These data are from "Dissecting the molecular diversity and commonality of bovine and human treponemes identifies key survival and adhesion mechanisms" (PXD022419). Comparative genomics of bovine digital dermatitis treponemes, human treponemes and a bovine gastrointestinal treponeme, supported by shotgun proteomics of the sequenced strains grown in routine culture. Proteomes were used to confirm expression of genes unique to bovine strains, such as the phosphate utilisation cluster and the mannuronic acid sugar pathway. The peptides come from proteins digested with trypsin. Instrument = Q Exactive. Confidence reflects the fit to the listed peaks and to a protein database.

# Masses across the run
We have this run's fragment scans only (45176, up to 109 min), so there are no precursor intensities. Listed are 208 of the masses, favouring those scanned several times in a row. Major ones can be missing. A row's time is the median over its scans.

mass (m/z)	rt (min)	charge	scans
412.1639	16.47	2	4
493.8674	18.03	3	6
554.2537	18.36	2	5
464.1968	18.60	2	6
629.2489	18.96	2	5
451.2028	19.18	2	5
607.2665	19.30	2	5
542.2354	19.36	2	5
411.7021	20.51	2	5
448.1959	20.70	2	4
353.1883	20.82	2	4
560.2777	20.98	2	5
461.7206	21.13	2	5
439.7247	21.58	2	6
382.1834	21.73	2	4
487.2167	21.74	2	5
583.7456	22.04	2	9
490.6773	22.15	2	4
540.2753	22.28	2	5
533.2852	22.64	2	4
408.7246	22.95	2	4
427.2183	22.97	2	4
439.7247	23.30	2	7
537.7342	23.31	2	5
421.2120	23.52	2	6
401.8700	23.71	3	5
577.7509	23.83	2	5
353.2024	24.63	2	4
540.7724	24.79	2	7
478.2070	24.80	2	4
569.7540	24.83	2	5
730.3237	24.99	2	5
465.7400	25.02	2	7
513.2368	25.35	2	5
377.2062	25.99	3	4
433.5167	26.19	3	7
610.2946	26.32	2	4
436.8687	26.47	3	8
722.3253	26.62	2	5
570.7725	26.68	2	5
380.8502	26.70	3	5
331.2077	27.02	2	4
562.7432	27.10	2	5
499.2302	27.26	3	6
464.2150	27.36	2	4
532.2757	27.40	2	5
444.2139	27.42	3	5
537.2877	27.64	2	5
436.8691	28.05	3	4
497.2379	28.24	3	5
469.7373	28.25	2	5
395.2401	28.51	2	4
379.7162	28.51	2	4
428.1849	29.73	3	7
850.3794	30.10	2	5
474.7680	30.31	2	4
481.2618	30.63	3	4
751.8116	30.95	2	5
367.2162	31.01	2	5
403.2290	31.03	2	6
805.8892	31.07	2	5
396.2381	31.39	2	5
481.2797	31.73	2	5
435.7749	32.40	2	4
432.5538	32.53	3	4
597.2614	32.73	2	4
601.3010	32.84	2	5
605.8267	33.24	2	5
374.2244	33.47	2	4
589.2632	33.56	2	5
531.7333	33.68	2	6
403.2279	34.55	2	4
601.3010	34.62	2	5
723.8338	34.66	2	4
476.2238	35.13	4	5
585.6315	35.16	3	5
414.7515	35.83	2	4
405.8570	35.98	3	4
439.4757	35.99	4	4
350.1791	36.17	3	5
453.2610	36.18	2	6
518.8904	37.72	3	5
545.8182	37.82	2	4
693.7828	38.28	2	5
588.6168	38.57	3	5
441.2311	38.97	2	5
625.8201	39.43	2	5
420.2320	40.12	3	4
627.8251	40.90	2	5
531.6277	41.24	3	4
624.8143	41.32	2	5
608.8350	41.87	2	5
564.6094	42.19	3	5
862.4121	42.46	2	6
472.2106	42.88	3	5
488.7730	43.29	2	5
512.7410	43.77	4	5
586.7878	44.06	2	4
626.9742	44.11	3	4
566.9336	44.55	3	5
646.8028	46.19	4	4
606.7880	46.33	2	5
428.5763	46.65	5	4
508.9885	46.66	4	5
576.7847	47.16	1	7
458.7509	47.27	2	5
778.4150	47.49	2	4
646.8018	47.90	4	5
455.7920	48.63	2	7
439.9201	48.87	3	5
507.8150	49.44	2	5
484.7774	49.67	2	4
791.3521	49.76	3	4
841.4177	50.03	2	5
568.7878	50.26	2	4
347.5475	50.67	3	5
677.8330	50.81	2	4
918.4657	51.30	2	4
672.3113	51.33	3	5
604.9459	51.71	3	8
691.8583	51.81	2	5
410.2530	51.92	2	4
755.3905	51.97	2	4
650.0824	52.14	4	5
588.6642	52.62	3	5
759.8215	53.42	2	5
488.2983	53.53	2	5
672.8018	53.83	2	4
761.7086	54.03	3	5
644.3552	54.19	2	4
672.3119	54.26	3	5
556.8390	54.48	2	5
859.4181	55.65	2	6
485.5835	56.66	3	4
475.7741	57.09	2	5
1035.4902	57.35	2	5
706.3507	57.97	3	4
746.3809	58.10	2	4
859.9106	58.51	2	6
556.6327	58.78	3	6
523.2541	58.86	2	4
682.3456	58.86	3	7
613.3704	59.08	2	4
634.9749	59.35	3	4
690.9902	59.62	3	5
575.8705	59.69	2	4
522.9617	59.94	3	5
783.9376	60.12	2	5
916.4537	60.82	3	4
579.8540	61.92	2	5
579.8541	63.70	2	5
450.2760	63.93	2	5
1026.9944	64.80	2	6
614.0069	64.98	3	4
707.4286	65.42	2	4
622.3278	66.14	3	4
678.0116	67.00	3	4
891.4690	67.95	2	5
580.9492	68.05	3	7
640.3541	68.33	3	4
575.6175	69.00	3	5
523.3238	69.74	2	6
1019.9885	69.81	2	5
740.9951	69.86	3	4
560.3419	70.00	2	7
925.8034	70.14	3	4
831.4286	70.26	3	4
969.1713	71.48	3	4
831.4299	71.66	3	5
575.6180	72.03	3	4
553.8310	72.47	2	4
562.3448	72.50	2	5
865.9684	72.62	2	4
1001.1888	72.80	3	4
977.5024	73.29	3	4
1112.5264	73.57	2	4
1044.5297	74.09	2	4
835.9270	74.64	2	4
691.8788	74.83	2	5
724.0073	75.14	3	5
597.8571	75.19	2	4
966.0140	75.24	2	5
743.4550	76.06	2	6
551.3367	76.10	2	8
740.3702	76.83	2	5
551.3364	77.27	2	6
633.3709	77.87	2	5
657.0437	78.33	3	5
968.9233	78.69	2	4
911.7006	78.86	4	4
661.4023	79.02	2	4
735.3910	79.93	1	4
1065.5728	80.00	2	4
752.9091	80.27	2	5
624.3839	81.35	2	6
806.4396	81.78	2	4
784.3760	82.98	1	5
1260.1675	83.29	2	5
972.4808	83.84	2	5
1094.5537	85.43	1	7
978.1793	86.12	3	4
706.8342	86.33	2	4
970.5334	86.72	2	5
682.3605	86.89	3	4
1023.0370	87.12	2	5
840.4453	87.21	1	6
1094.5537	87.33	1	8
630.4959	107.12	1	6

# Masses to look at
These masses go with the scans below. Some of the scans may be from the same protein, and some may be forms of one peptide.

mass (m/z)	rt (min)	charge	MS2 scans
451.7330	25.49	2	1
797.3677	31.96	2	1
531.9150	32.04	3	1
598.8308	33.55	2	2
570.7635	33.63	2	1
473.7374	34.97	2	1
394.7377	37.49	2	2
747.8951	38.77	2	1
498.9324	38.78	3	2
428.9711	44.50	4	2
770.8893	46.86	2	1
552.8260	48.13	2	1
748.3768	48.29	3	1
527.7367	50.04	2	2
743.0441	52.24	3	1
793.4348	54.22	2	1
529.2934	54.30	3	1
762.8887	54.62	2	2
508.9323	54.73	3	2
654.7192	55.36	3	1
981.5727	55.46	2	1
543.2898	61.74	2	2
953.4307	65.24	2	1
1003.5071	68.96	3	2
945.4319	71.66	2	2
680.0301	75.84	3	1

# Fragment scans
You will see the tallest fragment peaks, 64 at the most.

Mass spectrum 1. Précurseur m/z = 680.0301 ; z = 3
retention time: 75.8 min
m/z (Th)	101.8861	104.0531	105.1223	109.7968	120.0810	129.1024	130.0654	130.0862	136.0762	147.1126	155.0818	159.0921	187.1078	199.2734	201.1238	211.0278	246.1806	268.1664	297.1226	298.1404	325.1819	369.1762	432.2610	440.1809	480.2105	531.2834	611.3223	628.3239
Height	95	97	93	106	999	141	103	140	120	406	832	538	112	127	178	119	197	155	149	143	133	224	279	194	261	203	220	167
Assignment: no peptide assigned

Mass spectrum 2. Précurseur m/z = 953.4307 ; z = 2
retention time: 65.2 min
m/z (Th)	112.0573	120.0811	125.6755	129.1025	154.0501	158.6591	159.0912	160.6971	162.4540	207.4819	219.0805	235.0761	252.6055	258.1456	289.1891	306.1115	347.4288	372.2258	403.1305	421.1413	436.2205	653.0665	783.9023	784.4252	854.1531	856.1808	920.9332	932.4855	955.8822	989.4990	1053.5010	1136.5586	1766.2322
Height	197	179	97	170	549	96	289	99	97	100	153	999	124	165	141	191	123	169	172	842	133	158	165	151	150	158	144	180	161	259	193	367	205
Assignment: SM(+15.99)ADVWFGGGLDAFM(+15.99)AAK (prob. 90%)
Annotation: {"120.0811": "imm F", "129.1025": "y1-18", "159.0912": "imm W", "219.0805": "int(M(+15.99)A)", "235.0761": "b2", "289.1891": "y3", "306.1115": "b3", "372.2258": "y4-64", "403.1305": "b4-18", "421.1413": "b4", "436.2205": "y4", "932.4855": "y10-64", "1053.5010": "y11"}

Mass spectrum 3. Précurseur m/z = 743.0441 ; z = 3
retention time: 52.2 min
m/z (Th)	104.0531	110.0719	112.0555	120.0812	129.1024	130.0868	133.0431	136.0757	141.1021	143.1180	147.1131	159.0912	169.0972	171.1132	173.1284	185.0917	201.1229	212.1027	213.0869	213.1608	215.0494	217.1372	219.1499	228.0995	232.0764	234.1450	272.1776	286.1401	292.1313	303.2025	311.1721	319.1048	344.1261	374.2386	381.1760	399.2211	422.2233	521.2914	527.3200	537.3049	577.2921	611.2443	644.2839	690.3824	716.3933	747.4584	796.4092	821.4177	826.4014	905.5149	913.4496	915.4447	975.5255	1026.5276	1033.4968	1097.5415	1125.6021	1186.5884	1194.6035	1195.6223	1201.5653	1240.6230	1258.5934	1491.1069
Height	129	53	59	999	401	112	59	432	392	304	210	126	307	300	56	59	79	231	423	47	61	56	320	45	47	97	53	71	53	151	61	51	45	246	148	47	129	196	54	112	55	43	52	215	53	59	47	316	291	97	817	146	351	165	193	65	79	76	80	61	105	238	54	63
Assignment: YKGEVLMPDPAISGTMYAGVK (prob. 99%)
Annotation: {"104.0531": "imm M", "129.1024": "y1-18", "130.0868": "y1-17", "136.0757": "imm Y", "147.1131": "y1", "286.1401": "int(GEV)", "303.2025": "y3", "344.1261": "int(MPD)", "374.2386": "y4", "381.1760": "int(PDPA)", "399.2211": "int(GEVL)", "537.3049": "y5", "577.2921": "b5", "690.3824": "b6", "821.4177": "b7", "826.4014": "y8", "913.4496": "y9", "1026.5276": "y10", "1033.4968": "b9", "1194.6035": "y12"}

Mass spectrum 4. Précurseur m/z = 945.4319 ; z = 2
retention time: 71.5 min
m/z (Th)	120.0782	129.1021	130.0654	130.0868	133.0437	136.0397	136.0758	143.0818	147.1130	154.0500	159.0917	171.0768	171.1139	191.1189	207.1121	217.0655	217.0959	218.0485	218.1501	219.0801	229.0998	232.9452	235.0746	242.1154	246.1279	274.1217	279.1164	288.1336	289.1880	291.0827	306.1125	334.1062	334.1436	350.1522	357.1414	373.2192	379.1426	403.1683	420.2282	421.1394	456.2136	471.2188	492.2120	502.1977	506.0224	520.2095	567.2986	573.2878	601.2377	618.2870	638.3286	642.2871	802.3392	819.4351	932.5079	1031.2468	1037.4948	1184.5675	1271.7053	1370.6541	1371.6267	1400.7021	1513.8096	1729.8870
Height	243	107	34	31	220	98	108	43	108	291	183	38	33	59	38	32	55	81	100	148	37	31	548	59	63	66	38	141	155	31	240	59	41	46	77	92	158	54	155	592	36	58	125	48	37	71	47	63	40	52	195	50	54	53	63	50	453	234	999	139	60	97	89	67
Relative to scan 2, this peptide measures about 16.00 Da lighter. The peaks in common include scan 2's b2, b3, b4 and y3. Moved by the same mass: scan 2's y4 to 420.2282, y11 to 1037.4948.
Assignment: SM(+15.99)ADVWFGGGLDAFMAAK (prob. 99%)
Annotation: {"120.0782": "imm F", "129.1021": "y1-18", "130.0868": "y1-17", "143.0818": "int(AA)", "147.1130": "y1", "159.0917": "imm W", "171.0768": "b2-64", "171.1139": "int(GL)", "217.0655": "b2-18", "218.1501": "y2", "219.0801": "int(M(+15.99)A)", "235.0746": "b2", "242.1154": "b3-64", "274.1217": "int(MAA)", "279.1164": "int(FM)", "289.1880": "y3", "306.1125": "b3", "334.1062": "int(M(+15.99)AD)", "350.1522": "int(AFM)", "357.1414": "b4-64", "420.2282": "y4", "421.1394": "b4", "492.2120": "a5", "502.1977": "b5-18", "520.2095": "b5", "567.2986": "y5", "638.3286": "y6", "642.2871": "b6-64", "1037.4948": "y11", "1184.5675": "y12", "1370.6541": "y13"}

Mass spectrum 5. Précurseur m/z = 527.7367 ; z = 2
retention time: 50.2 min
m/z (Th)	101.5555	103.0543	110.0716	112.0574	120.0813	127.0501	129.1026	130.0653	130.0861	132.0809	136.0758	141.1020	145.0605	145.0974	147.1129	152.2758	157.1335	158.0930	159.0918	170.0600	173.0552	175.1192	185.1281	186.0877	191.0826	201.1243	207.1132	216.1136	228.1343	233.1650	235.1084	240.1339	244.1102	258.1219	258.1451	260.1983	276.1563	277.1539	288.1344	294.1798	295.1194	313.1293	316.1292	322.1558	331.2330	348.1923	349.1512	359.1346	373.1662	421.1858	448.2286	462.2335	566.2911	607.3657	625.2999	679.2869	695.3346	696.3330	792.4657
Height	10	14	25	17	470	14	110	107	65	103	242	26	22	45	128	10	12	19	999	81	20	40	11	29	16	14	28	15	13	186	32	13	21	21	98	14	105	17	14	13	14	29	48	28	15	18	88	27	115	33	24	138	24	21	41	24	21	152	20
Assignment: DGWAYWEK (prob. 99%)
Annotation: {"129.1026": "y1-18", "130.0861": "y1-17", "136.0758": "imm Y", "145.0605": "a2", "147.1129": "y1", "159.0918": "imm W", "173.0552": "b2", "207.1132": "int(AY-28)", "216.1136": "int(GW-28)", "235.1084": "int(AY)", "244.1102": "int(GW)", "258.1219": "int(WA)", "258.1451": "y2-18", "276.1563": "y2", "288.1344": "int(WE-28)", "316.1292": "int(WE)", "359.1346": "b3", "421.1858": "int(WAY)", "462.2335": "y3", "625.2999": "y4", "696.3330": "y5"}

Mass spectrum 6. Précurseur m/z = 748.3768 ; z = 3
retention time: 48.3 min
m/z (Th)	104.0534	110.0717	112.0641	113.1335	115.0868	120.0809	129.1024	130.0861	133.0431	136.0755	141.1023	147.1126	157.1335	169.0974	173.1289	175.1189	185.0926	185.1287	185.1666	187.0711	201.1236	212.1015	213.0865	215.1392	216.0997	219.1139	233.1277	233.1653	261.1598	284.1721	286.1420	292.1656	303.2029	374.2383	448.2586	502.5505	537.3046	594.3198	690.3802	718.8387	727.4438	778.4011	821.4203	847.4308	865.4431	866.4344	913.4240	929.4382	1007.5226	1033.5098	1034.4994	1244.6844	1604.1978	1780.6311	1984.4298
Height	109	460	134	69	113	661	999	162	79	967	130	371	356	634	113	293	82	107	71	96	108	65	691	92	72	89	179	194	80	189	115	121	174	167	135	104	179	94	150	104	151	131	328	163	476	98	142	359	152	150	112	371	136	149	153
Against scan 3, the neutral mass is about 16.00 Da heavier. Shared peaks include scan 3's b6, b7, b9, y1, y3, y4 and y5. Moved by the same mass: scan 3's y9 to 929.4382.
Assignment: YKGEVLMPDPAISGTM(+15.99)YAGVK (prob. 90%)
Annotation: {"104.0534": "imm M", "129.1024": "y1-18", "130.0861": "y1-17", "136.0755": "imm Y", "147.1126": "y1", "292.1656": "b2", "303.2029": "y3", "374.2383": "y4", "537.3046": "y5", "690.3802": "b6", "821.4203": "b7", "865.4431": "y9-64", "929.4382": "y9", "1033.5098": "b9"}

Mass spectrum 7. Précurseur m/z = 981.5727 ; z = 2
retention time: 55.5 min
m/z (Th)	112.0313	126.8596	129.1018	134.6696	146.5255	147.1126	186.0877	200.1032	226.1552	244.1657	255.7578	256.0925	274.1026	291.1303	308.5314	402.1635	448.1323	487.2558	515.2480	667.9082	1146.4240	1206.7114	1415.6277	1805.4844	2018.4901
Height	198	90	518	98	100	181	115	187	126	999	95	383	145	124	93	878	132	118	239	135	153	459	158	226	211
Assignment: DSAQIIKPGIQGLNLGLPK (prob. 90%)
Annotation: {"129.1018": "y1-18", "147.1126": "y1", "186.0877": "int(QG)", "200.1032": "int(AQ)", "226.1552": "y2-18", "244.1657": "y2", "256.0925": "b3-18", "274.1026": "b3", "402.1635": "b4", "515.2480": "b5", "667.9082": "y13^2", "1206.7114": "y12"}

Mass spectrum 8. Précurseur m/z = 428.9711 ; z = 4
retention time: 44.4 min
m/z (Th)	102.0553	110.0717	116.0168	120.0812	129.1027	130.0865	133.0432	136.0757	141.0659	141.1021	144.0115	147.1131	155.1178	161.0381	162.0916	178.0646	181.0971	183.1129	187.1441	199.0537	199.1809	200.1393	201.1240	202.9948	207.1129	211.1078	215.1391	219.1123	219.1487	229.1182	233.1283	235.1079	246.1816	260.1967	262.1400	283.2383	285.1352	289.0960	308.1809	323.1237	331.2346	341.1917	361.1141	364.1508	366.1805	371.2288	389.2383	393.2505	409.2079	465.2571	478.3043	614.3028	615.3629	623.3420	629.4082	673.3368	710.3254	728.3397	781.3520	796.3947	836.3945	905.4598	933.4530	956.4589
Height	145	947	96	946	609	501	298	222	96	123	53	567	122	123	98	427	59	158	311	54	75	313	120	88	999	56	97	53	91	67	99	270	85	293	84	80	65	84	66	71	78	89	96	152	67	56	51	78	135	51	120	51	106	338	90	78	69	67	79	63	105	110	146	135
Assignment: C(+57.02)QPYGLHEVHVFVK (prob. 90%)
Annotation: {"102.0553": "imm E", "110.0717": "imm H", "120.0812": "imm F", "129.1027": "y1-18", "130.0865": "y1-17", "133.0432": "a1", "136.0757": "imm Y", "147.1131": "y1", "246.1816": "y2", "289.0960": "b2", "393.2505": "y3"}

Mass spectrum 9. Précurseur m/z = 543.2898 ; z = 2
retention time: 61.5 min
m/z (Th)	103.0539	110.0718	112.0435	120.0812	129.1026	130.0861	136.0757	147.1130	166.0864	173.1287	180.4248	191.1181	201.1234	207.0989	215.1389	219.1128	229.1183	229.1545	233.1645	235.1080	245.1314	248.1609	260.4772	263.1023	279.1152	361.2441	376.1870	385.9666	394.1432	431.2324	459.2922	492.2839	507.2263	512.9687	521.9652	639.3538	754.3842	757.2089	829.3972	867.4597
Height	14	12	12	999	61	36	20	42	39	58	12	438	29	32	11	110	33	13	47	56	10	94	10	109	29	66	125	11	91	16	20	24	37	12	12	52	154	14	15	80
Assignment: AFIDFMLTK (prob. 99%)
Annotation: {"120.0812": "imm F", "129.1026": "y1-18", "130.0861": "y1-17", "147.1130": "y1", "191.1181": "a2", "201.1234": "int(ID-28)", "215.1389": "int(LT)", "219.1128": "b2", "229.1183": "int(ID)", "235.1080": "int(DF-28)", "245.1314": "int(ML)", "248.1609": "y2", "263.1023": "int(DF)", "279.1152": "int(FM)", "361.2441": "y3", "376.1870": "int(FID)", "394.1432": "int(DFM)", "492.2839": "y4", "507.2263": "int(IDFM)", "639.3538": "y5", "754.3842": "y6", "867.4597": "y7"}

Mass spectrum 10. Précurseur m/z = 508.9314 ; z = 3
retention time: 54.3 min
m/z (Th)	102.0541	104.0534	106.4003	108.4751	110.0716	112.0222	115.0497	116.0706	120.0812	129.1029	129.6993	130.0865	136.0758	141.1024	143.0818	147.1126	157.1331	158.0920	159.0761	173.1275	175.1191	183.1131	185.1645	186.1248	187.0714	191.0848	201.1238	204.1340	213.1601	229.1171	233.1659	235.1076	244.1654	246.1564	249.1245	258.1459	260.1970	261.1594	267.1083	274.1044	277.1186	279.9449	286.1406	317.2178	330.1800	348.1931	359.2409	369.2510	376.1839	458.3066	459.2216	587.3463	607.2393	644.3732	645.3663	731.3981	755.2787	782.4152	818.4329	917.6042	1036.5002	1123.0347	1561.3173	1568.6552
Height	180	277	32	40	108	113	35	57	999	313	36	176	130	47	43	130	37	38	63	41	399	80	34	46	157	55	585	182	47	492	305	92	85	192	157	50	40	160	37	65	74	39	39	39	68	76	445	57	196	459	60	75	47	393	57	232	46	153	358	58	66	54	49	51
Assignment: VEFLSMSSGEVLAR (prob. 99%)
Annotation: {"102.0541": "imm E", "104.0534": "imm M", "120.0812": "imm F", "158.0920": "y1-17", "159.0761": "int(GE-28)", "175.1191": "y1", "185.1645": "int(VL-28)", "187.0714": "int(GE)", "201.1238": "a2", "213.1601": "int(VL)", "229.1171": "b2", "233.1659": "int(FL-28)", "246.1564": "y2", "249.1245": "int(EF-28)", "261.1594": "int(FL)", "274.1044": "int(SGE)", "277.1186": "int(EF)", "286.1406": "int(GEV)", "348.1931": "a3", "359.2409": "y3", "376.1839": "b3", "458.3066": "y4", "587.3463": "y5", "644.3732": "y6", "731.3981": "y7", "818.4329": "y8", "1036.5002": "y10"}

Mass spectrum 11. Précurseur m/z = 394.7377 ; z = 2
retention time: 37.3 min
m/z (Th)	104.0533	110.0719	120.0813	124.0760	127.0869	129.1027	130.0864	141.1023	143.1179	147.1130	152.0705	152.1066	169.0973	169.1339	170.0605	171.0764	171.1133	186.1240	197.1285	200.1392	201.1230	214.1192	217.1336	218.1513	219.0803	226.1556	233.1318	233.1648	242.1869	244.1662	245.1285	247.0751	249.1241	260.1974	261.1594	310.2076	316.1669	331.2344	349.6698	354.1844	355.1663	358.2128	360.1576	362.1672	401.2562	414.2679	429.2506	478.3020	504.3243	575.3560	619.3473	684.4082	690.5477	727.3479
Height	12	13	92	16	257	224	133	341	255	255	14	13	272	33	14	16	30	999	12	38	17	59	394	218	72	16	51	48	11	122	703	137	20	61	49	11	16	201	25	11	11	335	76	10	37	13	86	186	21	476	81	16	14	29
Assignment: NVPFLAK (prob. 99%)
Annotation: {"120.0813": "imm F", "129.1027": "y1-18", "130.0864": "y1-17", "147.1130": "y1", "186.1240": "a2", "200.1392": "y2-18", "201.1230": "y2-17", "214.1192": "b2", "218.1513": "y2", "331.2344": "y3", "358.2128": "int(PFL)", "429.2506": "int(PFLA)", "478.3020": "y4", "575.3560": "y5"}

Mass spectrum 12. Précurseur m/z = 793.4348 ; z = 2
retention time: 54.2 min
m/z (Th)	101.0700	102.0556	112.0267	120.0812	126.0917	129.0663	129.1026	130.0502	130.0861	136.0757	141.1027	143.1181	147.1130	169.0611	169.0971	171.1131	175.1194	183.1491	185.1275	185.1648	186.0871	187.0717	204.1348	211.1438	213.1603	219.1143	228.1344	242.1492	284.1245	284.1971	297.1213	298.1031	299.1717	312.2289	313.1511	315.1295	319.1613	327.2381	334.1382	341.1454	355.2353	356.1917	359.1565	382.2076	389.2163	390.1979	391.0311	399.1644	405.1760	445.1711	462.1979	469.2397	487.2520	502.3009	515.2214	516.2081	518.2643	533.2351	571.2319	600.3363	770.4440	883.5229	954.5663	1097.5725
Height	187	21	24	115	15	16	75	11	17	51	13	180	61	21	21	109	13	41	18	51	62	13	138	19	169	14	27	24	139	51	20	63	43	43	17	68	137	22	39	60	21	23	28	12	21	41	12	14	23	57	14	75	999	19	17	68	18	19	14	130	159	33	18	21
Assignment: AVQGEFAIGIIPADGK (prob. 99%)
Annotation: {"101.0700": "imm Q", "102.0556": "imm E", "120.0812": "imm F", "129.1026": "y1-18", "130.0861": "y1-17", "141.1027": "int(PA-28)", "143.1181": "a2", "147.1130": "y1", "169.0611": "int(GE-18)", "169.0971": "int(PA)", "171.1131": "b2", "183.1491": "int(IP-28)", "185.1275": "int(AI)", "186.0871": "int(QG)", "187.0717": "int(GE)", "204.1348": "y2", "211.1438": "int(IP)", "219.1143": "int(FA)", "228.1344": "int(VQ)", "242.1492": "int(AIG)", "284.1245": "int(PAD)", "284.1971": "int(IGI)", "297.1213": "int(QGE-18)", "299.1717": "b3", "315.1295": "int(QGE)", "319.1613": "y3", "334.1382": "int(GEF)", "341.1454": "int(PADG)", "355.2353": "int(AIGI)", "356.1917": "b4", "389.2163": "int(FAIG)", "390.1979": "y4", "405.1760": "int(GEFA)", "462.1979": "int(QGEF)", "469.2397": "y5-18", "487.2520": "y5", "600.3363": "y6", "770.4440": "y8", "883.5229": "y9", "954.5663": "y10"}

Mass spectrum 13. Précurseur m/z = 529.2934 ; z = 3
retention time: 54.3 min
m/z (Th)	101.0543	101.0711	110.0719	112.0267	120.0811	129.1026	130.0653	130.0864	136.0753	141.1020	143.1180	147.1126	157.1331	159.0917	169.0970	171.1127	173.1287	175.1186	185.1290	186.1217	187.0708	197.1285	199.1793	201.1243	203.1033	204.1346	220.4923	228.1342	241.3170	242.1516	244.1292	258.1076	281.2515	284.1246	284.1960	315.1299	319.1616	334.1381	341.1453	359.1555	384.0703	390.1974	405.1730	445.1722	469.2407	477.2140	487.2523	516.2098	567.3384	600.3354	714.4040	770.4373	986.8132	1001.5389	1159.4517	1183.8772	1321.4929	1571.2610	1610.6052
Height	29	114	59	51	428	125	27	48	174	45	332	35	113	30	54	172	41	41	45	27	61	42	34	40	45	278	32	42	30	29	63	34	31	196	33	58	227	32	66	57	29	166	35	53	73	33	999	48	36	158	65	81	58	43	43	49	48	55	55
Same neutral mass as scan 12, in a different charge state and at about the same time. Recurring here: scan 12's b2, y1, y2, y3, y4, y5, y6 and y8.
Assignment: AVQGEFAIGIIPADGK (prob. 99%)
Annotation: {"101.0711": "imm Q", "120.0811": "imm F", "129.1026": "y1-18", "130.0864": "y1-17", "141.1020": "int(PA-28)", "143.1180": "a2", "147.1126": "y1", "157.1331": "int(AI-28)", "169.0970": "int(PA)", "171.1127": "b2", "185.1290": "int(AI)", "186.1217": "y2-18", "187.0708": "int(GE)", "204.1346": "y2", "228.1342": "int(VQ)", "242.1516": "int(AIG)", "244.1292": "y5^2", "284.1246": "int(PAD)", "284.1960": "int(IGI)", "315.1299": "int(QGE)", "319.1616": "y3", "334.1381": "int(GEF)", "341.1453": "int(PADG)", "390.1974": "y4", "469.2407": "y5-18", "487.2523": "y5", "600.3354": "y6", "770.4373": "y8"}

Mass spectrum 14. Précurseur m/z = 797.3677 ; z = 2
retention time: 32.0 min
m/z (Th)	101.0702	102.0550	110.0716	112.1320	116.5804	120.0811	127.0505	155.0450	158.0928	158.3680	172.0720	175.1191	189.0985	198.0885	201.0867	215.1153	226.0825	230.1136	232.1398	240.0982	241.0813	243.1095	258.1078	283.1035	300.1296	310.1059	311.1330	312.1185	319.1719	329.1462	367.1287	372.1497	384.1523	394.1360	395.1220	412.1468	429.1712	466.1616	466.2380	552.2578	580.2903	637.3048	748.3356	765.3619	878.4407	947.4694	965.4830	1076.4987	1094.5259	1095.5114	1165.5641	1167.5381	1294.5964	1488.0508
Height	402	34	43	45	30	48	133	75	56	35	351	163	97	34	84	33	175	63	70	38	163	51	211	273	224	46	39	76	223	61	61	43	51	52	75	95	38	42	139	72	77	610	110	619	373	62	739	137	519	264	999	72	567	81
Assignment: GNQEAESLQGNFSGR (prob. 99%)
Annotation: {"101.0702": "imm Q", "102.0550": "imm E", "120.0811": "imm F", "155.0450": "b2-17", "158.0928": "y1-17", "172.0720": "b2", "175.1191": "y1", "201.0867": "int(EA)", "215.1153": "y2-17", "230.1136": "int(QE-28)", "232.1398": "y2", "240.0982": "int(QE-18)", "243.1095": "int(NQ)", "258.1078": "int(QE)", "283.1035": "b3-17", "300.1296": "b3", "311.1330": "int(QEA-18)", "319.1719": "y3", "329.1462": "int(QEA)", "372.1497": "int(NQE)", "412.1468": "b4-17", "429.1712": "b4", "466.2380": "y4", "580.2903": "y5", "637.3048": "y6", "748.3356": "y7-17", "765.3619": "y7", "878.4407": "y8", "947.4694": "y9-18", "965.4830": "y9", "1076.4987": "y10-18", "1094.5259": "y10", "1165.5641": "y11", "1294.5964": "y12"}

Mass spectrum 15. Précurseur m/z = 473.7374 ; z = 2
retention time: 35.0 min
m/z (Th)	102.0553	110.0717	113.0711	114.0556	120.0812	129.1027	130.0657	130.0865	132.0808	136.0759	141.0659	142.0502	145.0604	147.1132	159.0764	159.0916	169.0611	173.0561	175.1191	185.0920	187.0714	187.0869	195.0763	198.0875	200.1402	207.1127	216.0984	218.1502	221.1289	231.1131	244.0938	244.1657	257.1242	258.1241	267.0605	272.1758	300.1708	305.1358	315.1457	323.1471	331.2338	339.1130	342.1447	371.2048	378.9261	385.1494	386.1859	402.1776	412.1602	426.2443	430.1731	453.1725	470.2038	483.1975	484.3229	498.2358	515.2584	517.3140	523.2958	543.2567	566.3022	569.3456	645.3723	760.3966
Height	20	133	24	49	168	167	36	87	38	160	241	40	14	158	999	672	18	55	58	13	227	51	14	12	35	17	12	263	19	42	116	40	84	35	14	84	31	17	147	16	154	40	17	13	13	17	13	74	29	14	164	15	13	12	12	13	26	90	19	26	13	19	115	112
Assignment: DADGAWIAK (prob. 99%)
Annotation: {"129.1027": "y1-18", "130.0865": "y1-17", "145.0604": "int(DG-28)", "147.1132": "y1", "159.0764": "a2", "159.0916": "imm W", "169.0611": "b2-18", "173.0561": "int(DG)", "187.0714": "b2", "200.1402": "y2-18", "218.1502": "y2", "244.0938": "int(ADG)", "258.1241": "int(AW)", "272.1758": "int(WI-28)", "300.1708": "int(WI)", "315.1457": "int(GAW)", "331.2338": "y3", "371.2048": "int(AWI)", "430.1731": "int(DGAW)", "517.3140": "y4", "645.3723": "y6", "760.3966": "y7"}

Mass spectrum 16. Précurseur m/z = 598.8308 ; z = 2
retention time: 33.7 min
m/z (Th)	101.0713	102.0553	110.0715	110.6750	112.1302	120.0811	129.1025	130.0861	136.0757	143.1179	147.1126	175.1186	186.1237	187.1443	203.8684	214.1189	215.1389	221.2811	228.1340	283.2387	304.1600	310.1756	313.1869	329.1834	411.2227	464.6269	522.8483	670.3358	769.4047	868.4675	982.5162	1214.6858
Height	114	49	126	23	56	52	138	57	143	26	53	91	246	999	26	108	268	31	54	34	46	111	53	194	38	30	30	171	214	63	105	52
Assignment: TLNVVATSTYK (prob. 99%)
Annotation: {"129.1025": "y1-18", "130.0861": "y1-17", "136.0757": "imm Y", "147.1126": "y1", "186.1237": "int(NV-28)", "187.1443": "a2", "214.1189": "int(NV)", "215.1389": "b2", "228.1340": "int(LN)", "310.1756": "y2", "313.1869": "int(NVV)", "329.1834": "b3", "411.2227": "y3", "670.3358": "y6", "769.4047": "y7", "868.4675": "y8", "982.5162": "y9"}

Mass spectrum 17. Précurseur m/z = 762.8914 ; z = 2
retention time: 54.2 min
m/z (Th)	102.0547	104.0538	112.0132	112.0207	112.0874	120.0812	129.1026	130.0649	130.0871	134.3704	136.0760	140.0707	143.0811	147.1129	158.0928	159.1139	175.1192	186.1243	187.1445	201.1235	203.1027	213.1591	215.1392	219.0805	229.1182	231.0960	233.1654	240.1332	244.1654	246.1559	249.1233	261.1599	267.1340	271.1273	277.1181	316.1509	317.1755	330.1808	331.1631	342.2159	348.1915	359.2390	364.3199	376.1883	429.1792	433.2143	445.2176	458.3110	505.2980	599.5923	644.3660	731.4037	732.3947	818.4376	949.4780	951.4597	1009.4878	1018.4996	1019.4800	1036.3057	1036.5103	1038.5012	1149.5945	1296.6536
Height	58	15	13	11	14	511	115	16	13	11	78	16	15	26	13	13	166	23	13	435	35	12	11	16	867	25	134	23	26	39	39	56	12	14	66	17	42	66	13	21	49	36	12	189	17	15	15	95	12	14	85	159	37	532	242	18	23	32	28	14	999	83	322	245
Same neutral mass as scan 10, in a different charge state and at about the same time. Recurring here: scan 10's b3, y1, y2, y3, y4, y7, y8 and y10.
Assignment: VEFLSMSSGEVLAR (prob. 99%)
Annotation: {"102.0547": "imm E", "104.0538": "imm M", "112.0874": "imm R-17", "120.0812": "imm F", "158.0928": "y1-17", "175.1192": "y1", "201.1235": "a2", "213.1591": "int(VL)", "219.0805": "int(SM)", "229.1182": "b2", "233.1654": "int(FL-28)", "246.1559": "y2", "249.1233": "int(EF-28)", "261.1599": "int(FL)", "277.1181": "int(EF)", "342.2159": "y3-17", "348.1915": "a3", "359.2390": "y3", "376.1883": "b3", "458.3110": "y4", "731.4037": "y7", "818.4376": "y8", "949.4780": "y9", "1018.4996": "y10-18", "1019.4800": "y10-17", "1036.5103": "y10", "1149.5945": "y11", "1296.6536": "y12"}

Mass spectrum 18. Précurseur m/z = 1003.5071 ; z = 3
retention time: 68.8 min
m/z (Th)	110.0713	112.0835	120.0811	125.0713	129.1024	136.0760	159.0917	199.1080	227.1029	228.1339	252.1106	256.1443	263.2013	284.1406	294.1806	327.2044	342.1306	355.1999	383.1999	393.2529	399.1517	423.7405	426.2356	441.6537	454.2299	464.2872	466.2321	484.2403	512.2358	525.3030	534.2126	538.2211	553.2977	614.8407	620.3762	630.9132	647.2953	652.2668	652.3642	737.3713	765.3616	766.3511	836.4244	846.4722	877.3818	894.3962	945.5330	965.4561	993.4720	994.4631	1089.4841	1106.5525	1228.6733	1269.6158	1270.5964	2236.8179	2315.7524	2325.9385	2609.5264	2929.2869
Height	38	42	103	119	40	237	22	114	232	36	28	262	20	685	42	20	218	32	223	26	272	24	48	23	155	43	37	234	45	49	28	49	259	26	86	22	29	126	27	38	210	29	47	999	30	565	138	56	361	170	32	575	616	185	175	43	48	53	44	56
Assignment: AAEEHNLEVIYPEDGIPWVPEGVAVFK (prob. 99%)
Annotation: {"110.0713": "imm H", "120.0811": "imm F", "125.0713": "b2-18", "129.1024": "y1-18", "136.0760": "imm Y", "159.0917": "imm W", "199.1080": "int(PE-28)", "227.1029": "int(PE)", "228.1339": "int(NL)", "252.1106": "int(HN)", "256.1443": "int(PW-28)", "284.1406": "int(PW)", "294.1806": "y2", "327.2044": "int(GVAV)", "342.1306": "int(PED)", "393.2529": "y3", "399.1517": "int(PEDG)", "423.7405": "y8^2", "454.2299": "int(PEGVA)", "464.2872": "y4", "512.2358": "int(PEDGI)", "538.2211": "b5", "553.2977": "int(PEGVAV)", "614.8407": "y11^2", "620.3762": "y6", "652.2668": "b6", "765.3616": "b7", "846.4722": "y8", "877.3818": "b8-17", "894.3962": "b8", "945.5330": "y9", "993.4720": "b9", "1106.5525": "b10", "1228.6733": "y11", "1269.6158": "b11"}

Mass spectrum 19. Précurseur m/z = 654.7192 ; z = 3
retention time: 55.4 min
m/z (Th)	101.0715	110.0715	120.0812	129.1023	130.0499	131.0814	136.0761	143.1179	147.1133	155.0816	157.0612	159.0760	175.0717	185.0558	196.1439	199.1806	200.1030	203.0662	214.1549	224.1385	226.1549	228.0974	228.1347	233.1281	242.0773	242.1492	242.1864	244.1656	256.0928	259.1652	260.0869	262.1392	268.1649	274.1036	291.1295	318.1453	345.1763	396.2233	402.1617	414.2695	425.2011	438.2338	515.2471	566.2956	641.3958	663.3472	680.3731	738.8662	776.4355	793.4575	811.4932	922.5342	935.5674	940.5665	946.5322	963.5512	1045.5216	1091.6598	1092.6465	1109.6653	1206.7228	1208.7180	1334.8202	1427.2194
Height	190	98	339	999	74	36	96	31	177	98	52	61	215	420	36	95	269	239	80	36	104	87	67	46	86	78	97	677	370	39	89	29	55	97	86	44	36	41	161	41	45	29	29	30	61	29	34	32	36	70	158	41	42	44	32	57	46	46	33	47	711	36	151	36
The same neutral mass as scan 7, in a different charge state and at about the same time. Shared peaks include that scan's b3, b4, b5, y1, y2 and y12.
Assignment: DSAQIIKPGIQGLNLGLPK (prob. 99%)
Annotation: {"101.0715": "imm Q", "129.1023": "y1-18", "131.0814": "int(SA-28)", "147.1133": "y1", "155.0816": "int(PG)", "159.0760": "int(SA)", "175.0717": "a2", "185.0558": "b2-18", "200.1030": "int(AQ)", "203.0662": "b2", "214.1549": "int(QI-28)", "226.1549": "y2-18", "228.1347": "int(LN)", "242.1492": "int(QI)", "242.1864": "int(IK)", "244.1656": "y2", "256.0928": "b3-18", "268.1649": "int(PGI)", "274.1036": "b3", "396.2233": "int(PGIQ)", "402.1617": "b4", "414.2695": "y4", "515.2471": "b5", "641.3958": "y6", "811.4932": "y8", "922.5342": "y9-17", "1092.6465": "y11-17", "1109.6653": "y11", "1206.7228": "y12", "1334.8202": "y13"}

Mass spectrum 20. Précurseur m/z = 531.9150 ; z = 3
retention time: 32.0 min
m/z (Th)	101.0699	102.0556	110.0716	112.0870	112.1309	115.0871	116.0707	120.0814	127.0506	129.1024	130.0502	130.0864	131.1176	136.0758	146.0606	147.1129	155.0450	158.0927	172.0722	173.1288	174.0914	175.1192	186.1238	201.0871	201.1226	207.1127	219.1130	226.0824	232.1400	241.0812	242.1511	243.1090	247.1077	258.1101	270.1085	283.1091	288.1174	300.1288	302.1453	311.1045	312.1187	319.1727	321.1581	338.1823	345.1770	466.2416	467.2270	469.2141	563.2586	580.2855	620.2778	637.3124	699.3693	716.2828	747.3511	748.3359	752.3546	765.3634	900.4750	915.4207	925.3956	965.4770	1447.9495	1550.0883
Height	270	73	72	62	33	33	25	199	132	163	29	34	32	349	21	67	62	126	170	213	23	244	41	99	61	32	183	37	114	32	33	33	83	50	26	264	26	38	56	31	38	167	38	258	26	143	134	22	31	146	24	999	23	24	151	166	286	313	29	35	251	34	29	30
Same neutral mass as scan 14, at another charge and at about the same time. Recurring here: that scan's y1, y2, y3, y4, y5, y6, y7 and y9.
Assignment: GNQEAESLQGNFSGR (prob. 99%)
Annotation: {"101.0699": "imm Q", "102.0556": "imm E", "112.0870": "imm R-17", "120.0814": "imm F", "155.0450": "b2-17", "158.0927": "y1-17", "172.0722": "b2", "173.1288": "int(SL-28)", "175.1192": "y1", "201.0871": "int(EA)", "201.1226": "int(SL)", "232.1400": "y2", "242.1511": "int(LQ)", "243.1090": "int(NQ)", "258.1101": "int(QE)", "270.1085": "int(AES-18)", "283.1091": "b3-17", "288.1174": "int(AES)", "300.1288": "b3", "302.1453": "y3-17", "319.1727": "y3", "466.2416": "y4", "563.2586": "y5-17", "580.2855": "y5", "620.2778": "y6-17", "637.3124": "y6", "716.2828": "b7", "747.3511": "y7-18", "748.3359": "y7-17", "765.3634": "y7", "965.4770": "y9"}

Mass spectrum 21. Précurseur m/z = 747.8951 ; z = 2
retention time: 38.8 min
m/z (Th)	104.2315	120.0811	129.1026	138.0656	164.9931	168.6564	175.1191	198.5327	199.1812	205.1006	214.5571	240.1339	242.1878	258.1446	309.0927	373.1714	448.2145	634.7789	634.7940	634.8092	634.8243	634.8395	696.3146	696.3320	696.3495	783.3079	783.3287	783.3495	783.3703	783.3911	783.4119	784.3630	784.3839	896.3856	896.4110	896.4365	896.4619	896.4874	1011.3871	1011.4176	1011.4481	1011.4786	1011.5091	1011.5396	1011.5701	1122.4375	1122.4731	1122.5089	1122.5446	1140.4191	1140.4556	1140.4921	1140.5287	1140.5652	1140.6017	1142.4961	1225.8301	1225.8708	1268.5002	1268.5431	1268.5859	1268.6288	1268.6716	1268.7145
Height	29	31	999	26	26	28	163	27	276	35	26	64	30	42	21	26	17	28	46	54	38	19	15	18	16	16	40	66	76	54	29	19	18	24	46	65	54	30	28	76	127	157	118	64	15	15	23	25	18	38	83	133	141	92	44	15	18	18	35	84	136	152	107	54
Assignment: LIKEDLSTFGSER (prob. 99%)
Annotation: {"120.0811": "imm F", "175.1191": "y1", "199.1812": "a2", "373.1714": "int(KED)", "448.2145": "y4", "634.8092": "y11^2", "696.3320": "y6", "783.3703": "y7", "896.4365": "y8", "1011.4786": "y9", "1122.5089": "y10-18", "1140.5287": "y10", "1268.6288": "y11"}

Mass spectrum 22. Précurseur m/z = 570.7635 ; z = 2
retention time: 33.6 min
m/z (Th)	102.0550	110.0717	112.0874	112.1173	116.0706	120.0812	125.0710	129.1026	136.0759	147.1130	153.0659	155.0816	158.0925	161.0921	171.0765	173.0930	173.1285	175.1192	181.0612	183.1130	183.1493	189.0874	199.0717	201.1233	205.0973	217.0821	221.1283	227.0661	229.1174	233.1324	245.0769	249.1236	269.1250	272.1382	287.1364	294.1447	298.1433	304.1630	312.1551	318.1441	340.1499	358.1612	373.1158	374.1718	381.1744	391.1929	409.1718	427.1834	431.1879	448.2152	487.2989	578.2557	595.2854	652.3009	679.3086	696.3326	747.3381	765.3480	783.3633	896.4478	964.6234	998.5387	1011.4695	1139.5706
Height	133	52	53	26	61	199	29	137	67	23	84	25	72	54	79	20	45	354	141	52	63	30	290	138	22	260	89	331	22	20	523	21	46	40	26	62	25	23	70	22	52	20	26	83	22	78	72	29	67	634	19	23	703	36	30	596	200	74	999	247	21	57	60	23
Against scan 21, the neutral mass is about 354.26 Da lighter. Shared peaks include scan 21's y1, y4, y6, y7, y8 and y9.
Assignment: EDLSTFGSER (prob. 99%)
Annotation: {"102.0550": "a1", "112.0874": "imm R-17", "120.0812": "imm F", "158.0925": "y1-17", "161.0921": "int(ST-28)", "171.0765": "int(ST-18)", "173.1285": "int(LS-28)", "175.1192": "y1", "183.1130": "int(LS-18)", "189.0874": "int(ST)", "201.1233": "int(LS)", "205.0973": "int(FG)", "217.0821": "a2", "221.1283": "int(TF-28)", "227.0661": "b2-18", "229.1174": "int(DL)", "245.0769": "b2", "249.1236": "int(TF)", "287.1364": "y2-17", "298.1433": "y5^2", "304.1630": "y2", "340.1499": "b3-18", "358.1612": "b3", "391.1929": "y3", "427.1834": "b4-18", "431.1879": "y4-17", "448.2152": "y4", "578.2557": "y5-17", "595.2854": "y5", "679.3086": "y6-17", "696.3326": "y6", "765.3480": "y7-18", "783.3633": "y7", "896.4478": "y8", "1011.4695": "y9"}

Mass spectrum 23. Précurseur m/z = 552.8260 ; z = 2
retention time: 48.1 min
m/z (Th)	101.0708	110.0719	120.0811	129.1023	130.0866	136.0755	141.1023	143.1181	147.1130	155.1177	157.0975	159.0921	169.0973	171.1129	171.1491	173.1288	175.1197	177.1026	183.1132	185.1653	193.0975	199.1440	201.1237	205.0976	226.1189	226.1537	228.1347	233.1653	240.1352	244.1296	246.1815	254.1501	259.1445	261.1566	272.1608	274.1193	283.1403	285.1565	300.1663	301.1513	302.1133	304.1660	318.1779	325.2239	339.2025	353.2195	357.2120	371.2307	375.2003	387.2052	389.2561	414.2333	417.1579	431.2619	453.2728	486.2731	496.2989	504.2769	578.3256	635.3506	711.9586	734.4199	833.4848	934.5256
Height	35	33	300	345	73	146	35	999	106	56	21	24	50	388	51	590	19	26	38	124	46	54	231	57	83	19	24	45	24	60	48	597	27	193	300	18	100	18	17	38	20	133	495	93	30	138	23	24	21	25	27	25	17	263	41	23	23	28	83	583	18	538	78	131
Assignment: GITVVGFIGNK (prob. 99%)
Annotation: {"120.0811": "imm F", "129.1023": "y1-18", "130.0866": "y1-17", "143.1181": "a2", "147.1130": "y1", "157.0975": "int(VG)", "171.1129": "b2", "171.1491": "int(VV-28)", "173.1288": "int(TV-28)", "177.1026": "int(GF-28)", "183.1132": "int(TV-18)", "199.1440": "int(VV)", "201.1237": "int(TV)", "205.0976": "int(GF)", "244.1296": "y2-17", "254.1501": "b3-18", "261.1566": "y2", "272.1608": "b3", "285.1565": "int(IGN)", "300.1663": "y3-18", "301.1513": "y3-17", "304.1660": "int(VGF)", "318.1779": "y3", "353.2195": "b4-18", "357.2120": "int(TVVG)", "371.2307": "b4", "375.2003": "int(GFIG)", "414.2333": "y4-17", "431.2619": "y4", "578.3256": "y5", "635.3506": "y6", "734.4199": "y7", "833.4848": "y8"}

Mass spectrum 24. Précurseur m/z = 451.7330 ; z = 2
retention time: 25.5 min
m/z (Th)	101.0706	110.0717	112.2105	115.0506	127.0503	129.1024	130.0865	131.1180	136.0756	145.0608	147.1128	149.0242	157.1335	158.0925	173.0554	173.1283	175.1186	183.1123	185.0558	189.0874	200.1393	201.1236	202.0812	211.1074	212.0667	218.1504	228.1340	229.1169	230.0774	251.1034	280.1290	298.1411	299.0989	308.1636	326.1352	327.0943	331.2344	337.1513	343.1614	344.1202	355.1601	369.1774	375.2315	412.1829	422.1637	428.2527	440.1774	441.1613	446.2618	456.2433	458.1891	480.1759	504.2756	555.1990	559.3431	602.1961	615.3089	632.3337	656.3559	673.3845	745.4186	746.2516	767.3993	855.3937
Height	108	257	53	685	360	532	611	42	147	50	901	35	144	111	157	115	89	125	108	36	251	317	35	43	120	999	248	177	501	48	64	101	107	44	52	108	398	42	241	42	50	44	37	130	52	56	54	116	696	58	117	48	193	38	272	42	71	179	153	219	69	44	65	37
Assignment: GGDNLDIAK (prob. 99%)
Annotation: {"115.0506": "b2", "129.1024": "y1-18", "130.0865": "y1-17", "145.0608": "int(GD-28)", "147.1128": "y1", "173.0554": "int(GD)", "200.1393": "y2-18", "201.1236": "y2-17", "202.0812": "a3", "212.0667": "b3-18", "218.1504": "y2", "228.1340": "int(NL)", "229.1169": "int(LD)", "230.0774": "b3", "327.0943": "b4-17", "331.2344": "y3", "343.1614": "int(DNL)", "344.1202": "b4", "428.2527": "y4-18", "440.1774": "b5-17", "446.2618": "y4", "456.2433": "int(NLDI)", "458.1891": "int(DNLD)", "559.3431": "y5", "656.3559": "y6-17", "673.3845": "y6"}

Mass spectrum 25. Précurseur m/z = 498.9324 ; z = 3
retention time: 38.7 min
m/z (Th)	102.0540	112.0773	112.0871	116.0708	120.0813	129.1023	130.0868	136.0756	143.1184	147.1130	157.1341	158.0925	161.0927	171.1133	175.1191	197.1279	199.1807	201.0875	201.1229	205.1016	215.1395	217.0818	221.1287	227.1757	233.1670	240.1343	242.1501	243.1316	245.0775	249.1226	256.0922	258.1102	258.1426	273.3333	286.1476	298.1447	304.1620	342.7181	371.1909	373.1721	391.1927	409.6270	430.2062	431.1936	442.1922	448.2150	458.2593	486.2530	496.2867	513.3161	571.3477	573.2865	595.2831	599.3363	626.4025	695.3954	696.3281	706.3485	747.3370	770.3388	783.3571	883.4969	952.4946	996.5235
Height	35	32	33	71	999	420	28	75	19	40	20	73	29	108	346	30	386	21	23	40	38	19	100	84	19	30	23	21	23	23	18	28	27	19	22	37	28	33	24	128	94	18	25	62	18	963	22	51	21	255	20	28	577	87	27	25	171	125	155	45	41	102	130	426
The same neutral mass as scan 21, at another charge and at about the same time. Shared peaks include scan 21's y1, y4, y6 and y7.
Assignment: LIKEDLSTFGSER (prob. 99%)
Annotation: {"102.0540": "imm E", "112.0871": "imm R-17", "120.0813": "imm F", "158.0925": "y1-17", "175.1191": "y1", "199.1807": "a2", "201.1229": "int(LS)", "217.0818": "int(SE)", "221.1287": "int(TF-28)", "227.1757": "b2", "240.1343": "int(KE-18)", "245.0775": "int(ED)", "249.1226": "int(TF)", "258.1426": "int(KE)", "286.1476": "y2-18", "298.1447": "y5^2", "304.1620": "y2", "373.1721": "int(KED)", "391.1927": "y3", "430.2062": "y4-18", "431.1936": "y4-17", "448.2150": "y4", "486.2530": "int(IKED)", "571.3477": "a5", "595.2831": "y5", "599.3363": "b5", "695.3954": "b6-17", "696.3281": "y6", "783.3571": "y7"}

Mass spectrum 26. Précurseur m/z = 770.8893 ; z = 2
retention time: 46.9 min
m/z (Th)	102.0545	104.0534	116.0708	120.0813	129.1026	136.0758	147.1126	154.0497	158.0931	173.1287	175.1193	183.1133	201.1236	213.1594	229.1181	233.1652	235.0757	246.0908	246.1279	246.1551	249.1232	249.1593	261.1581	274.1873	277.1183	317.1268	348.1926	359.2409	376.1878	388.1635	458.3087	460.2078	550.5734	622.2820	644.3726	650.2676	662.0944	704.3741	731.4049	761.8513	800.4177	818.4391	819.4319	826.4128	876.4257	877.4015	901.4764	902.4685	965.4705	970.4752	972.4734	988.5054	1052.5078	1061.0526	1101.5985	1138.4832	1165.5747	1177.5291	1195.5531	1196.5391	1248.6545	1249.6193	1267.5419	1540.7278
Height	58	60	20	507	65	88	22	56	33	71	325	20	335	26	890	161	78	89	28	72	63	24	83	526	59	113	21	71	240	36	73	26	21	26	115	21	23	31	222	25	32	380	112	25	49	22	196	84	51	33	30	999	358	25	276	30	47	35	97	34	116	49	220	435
Against scan 10, this peptide measures about 15.99 Da heavier. Shared peaks include scan 10's b3, y1, y2, y3, y4, y6, y7 and y8. Moved by the same mass: scan 10's y10 to 1052.5078.
Assignment: VEFLSM(+15.99)SSGEVLAR (prob. 99%)
Annotation: {"102.0545": "imm E", "104.0534": "imm M", "120.0813": "imm F", "158.0931": "y1-17", "175.1193": "y1", "201.1236": "a2", "213.1594": "int(VL)", "229.1181": "b2", "233.1652": "int(FL-28)", "235.0757": "int(SM(+15.99))", "246.1551": "y2", "249.1232": "int(EF-28)", "261.1581": "int(FL)", "277.1183": "int(EF)", "348.1926": "a3", "359.2409": "y3", "376.1878": "b3", "458.3087": "y4", "644.3726": "y6", "731.4049": "y7", "800.4177": "y8-18", "818.4391": "y8", "901.4764": "y9-64", "965.4705": "y9", "988.5054": "y10-64", "1052.5078": "y10", "1165.5747": "y11", "1248.6545": "y12-64"}

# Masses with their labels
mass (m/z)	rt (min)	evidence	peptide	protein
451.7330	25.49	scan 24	GGDNLDIAK	ABC transporter periplasmic substrate-binding protein (S6A7V5)
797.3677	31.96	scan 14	GNQEAESLQGNFSGR	ABC transporter periplasmic substrate-binding protein (S6A7V5)
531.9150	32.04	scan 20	GNQEAESLQGNFSGR	ABC transporter periplasmic substrate-binding protein (S6A7V5)
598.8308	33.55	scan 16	TLNVVATSTYK	ABC transporter periplasmic substrate-binding protein (S6A7V5)
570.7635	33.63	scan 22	EDLSTFGSER	ABC transporter periplasmic substrate-binding protein (S6A7V5)
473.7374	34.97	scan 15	DADGAWIAK	ABC transporter periplasmic substrate-binding protein (S6A7V5)
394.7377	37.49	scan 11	NVPFLAK	ABC transporter periplasmic substrate-binding protein (S6A7V5)
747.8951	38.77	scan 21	LIKEDLSTFGSER	ABC transporter periplasmic substrate-binding protein (S6A7V5)
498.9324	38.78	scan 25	LIKEDLSTFGSER	ABC transporter periplasmic substrate-binding protein (S6A7V5)
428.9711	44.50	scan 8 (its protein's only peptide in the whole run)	C(+57.02)QPYGLHEVHVFVK	rpsK (rests on one peptide)
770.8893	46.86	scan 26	VEFLSM(+15.99)SSGEVLAR	ABC transporter periplasmic substrate-binding protein (S6A7V5)
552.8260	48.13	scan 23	GITVVGFIGNK	ABC transporter periplasmic substrate-binding protein (S6A7V5)
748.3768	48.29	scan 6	YKGEVLMPDPAISGTM(+15.99)YAGVK	ABC transporter periplasmic substrate-binding protein (S6A7V5)
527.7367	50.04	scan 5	DGWAYWEK	ABC transporter periplasmic substrate-binding protein (S6A7V5)
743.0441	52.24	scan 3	YKGEVLMPDPAISGTMYAGVK	ABC transporter periplasmic substrate-binding protein (S6A7V5)
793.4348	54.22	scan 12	AVQGEFAIGIIPADGK	ABC transporter periplasmic substrate-binding protein (S6A7V5)
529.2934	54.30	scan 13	AVQGEFAIGIIPADGK	ABC transporter periplasmic substrate-binding protein (S6A7V5)
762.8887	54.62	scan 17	VEFLSMSSGEVLAR	ABC transporter periplasmic substrate-binding protein (S6A7V5)
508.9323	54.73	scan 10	VEFLSMSSGEVLAR	ABC transporter periplasmic substrate-binding protein (S6A7V5)
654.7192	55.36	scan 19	DSAQIIKPGIQGLNLGLPK	ABC transporter periplasmic substrate-binding protein (S6A7V5)
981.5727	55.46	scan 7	DSAQIIKPGIQGLNLGLPK	ABC transporter periplasmic substrate-binding protein (S6A7V5)
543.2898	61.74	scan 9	AFIDFMLTK	ABC transporter periplasmic substrate-binding protein (S6A7V5)
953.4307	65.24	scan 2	SM(+15.99)ADVWFGGGLDAFM(+15.99)AAK	ABC transporter periplasmic substrate-binding protein (S6A7V5)
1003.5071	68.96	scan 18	AAEEHNLEVIYPEDGIPWVPEGVAVFK	ABC transporter periplasmic substrate-binding protein (S6A7V5)
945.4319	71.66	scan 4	SM(+15.99)ADVWFGGGLDAFMAAK	ABC transporter periplasmic substrate-binding protein (S6A7V5)
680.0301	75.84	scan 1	unknown	-

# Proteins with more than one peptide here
- Scans 2, 3, 4, 5, 6, 7, 9, 10, 11, 12, 13, 14, 15, 16, 17, 18, 19, 20, 21, 22, 23, 24, 25 and 26: 16 peptides of ABC transporter periplasmic substrate-binding protein (TPE_0248, S6A7V5, Treponema pedis). These scans cover residues 55-80, 94-107, 114-131, 153-172, 194-214, 224-231, 235-241, 250-265, 269-313, 326-344 and 347-359 of its 372 residues.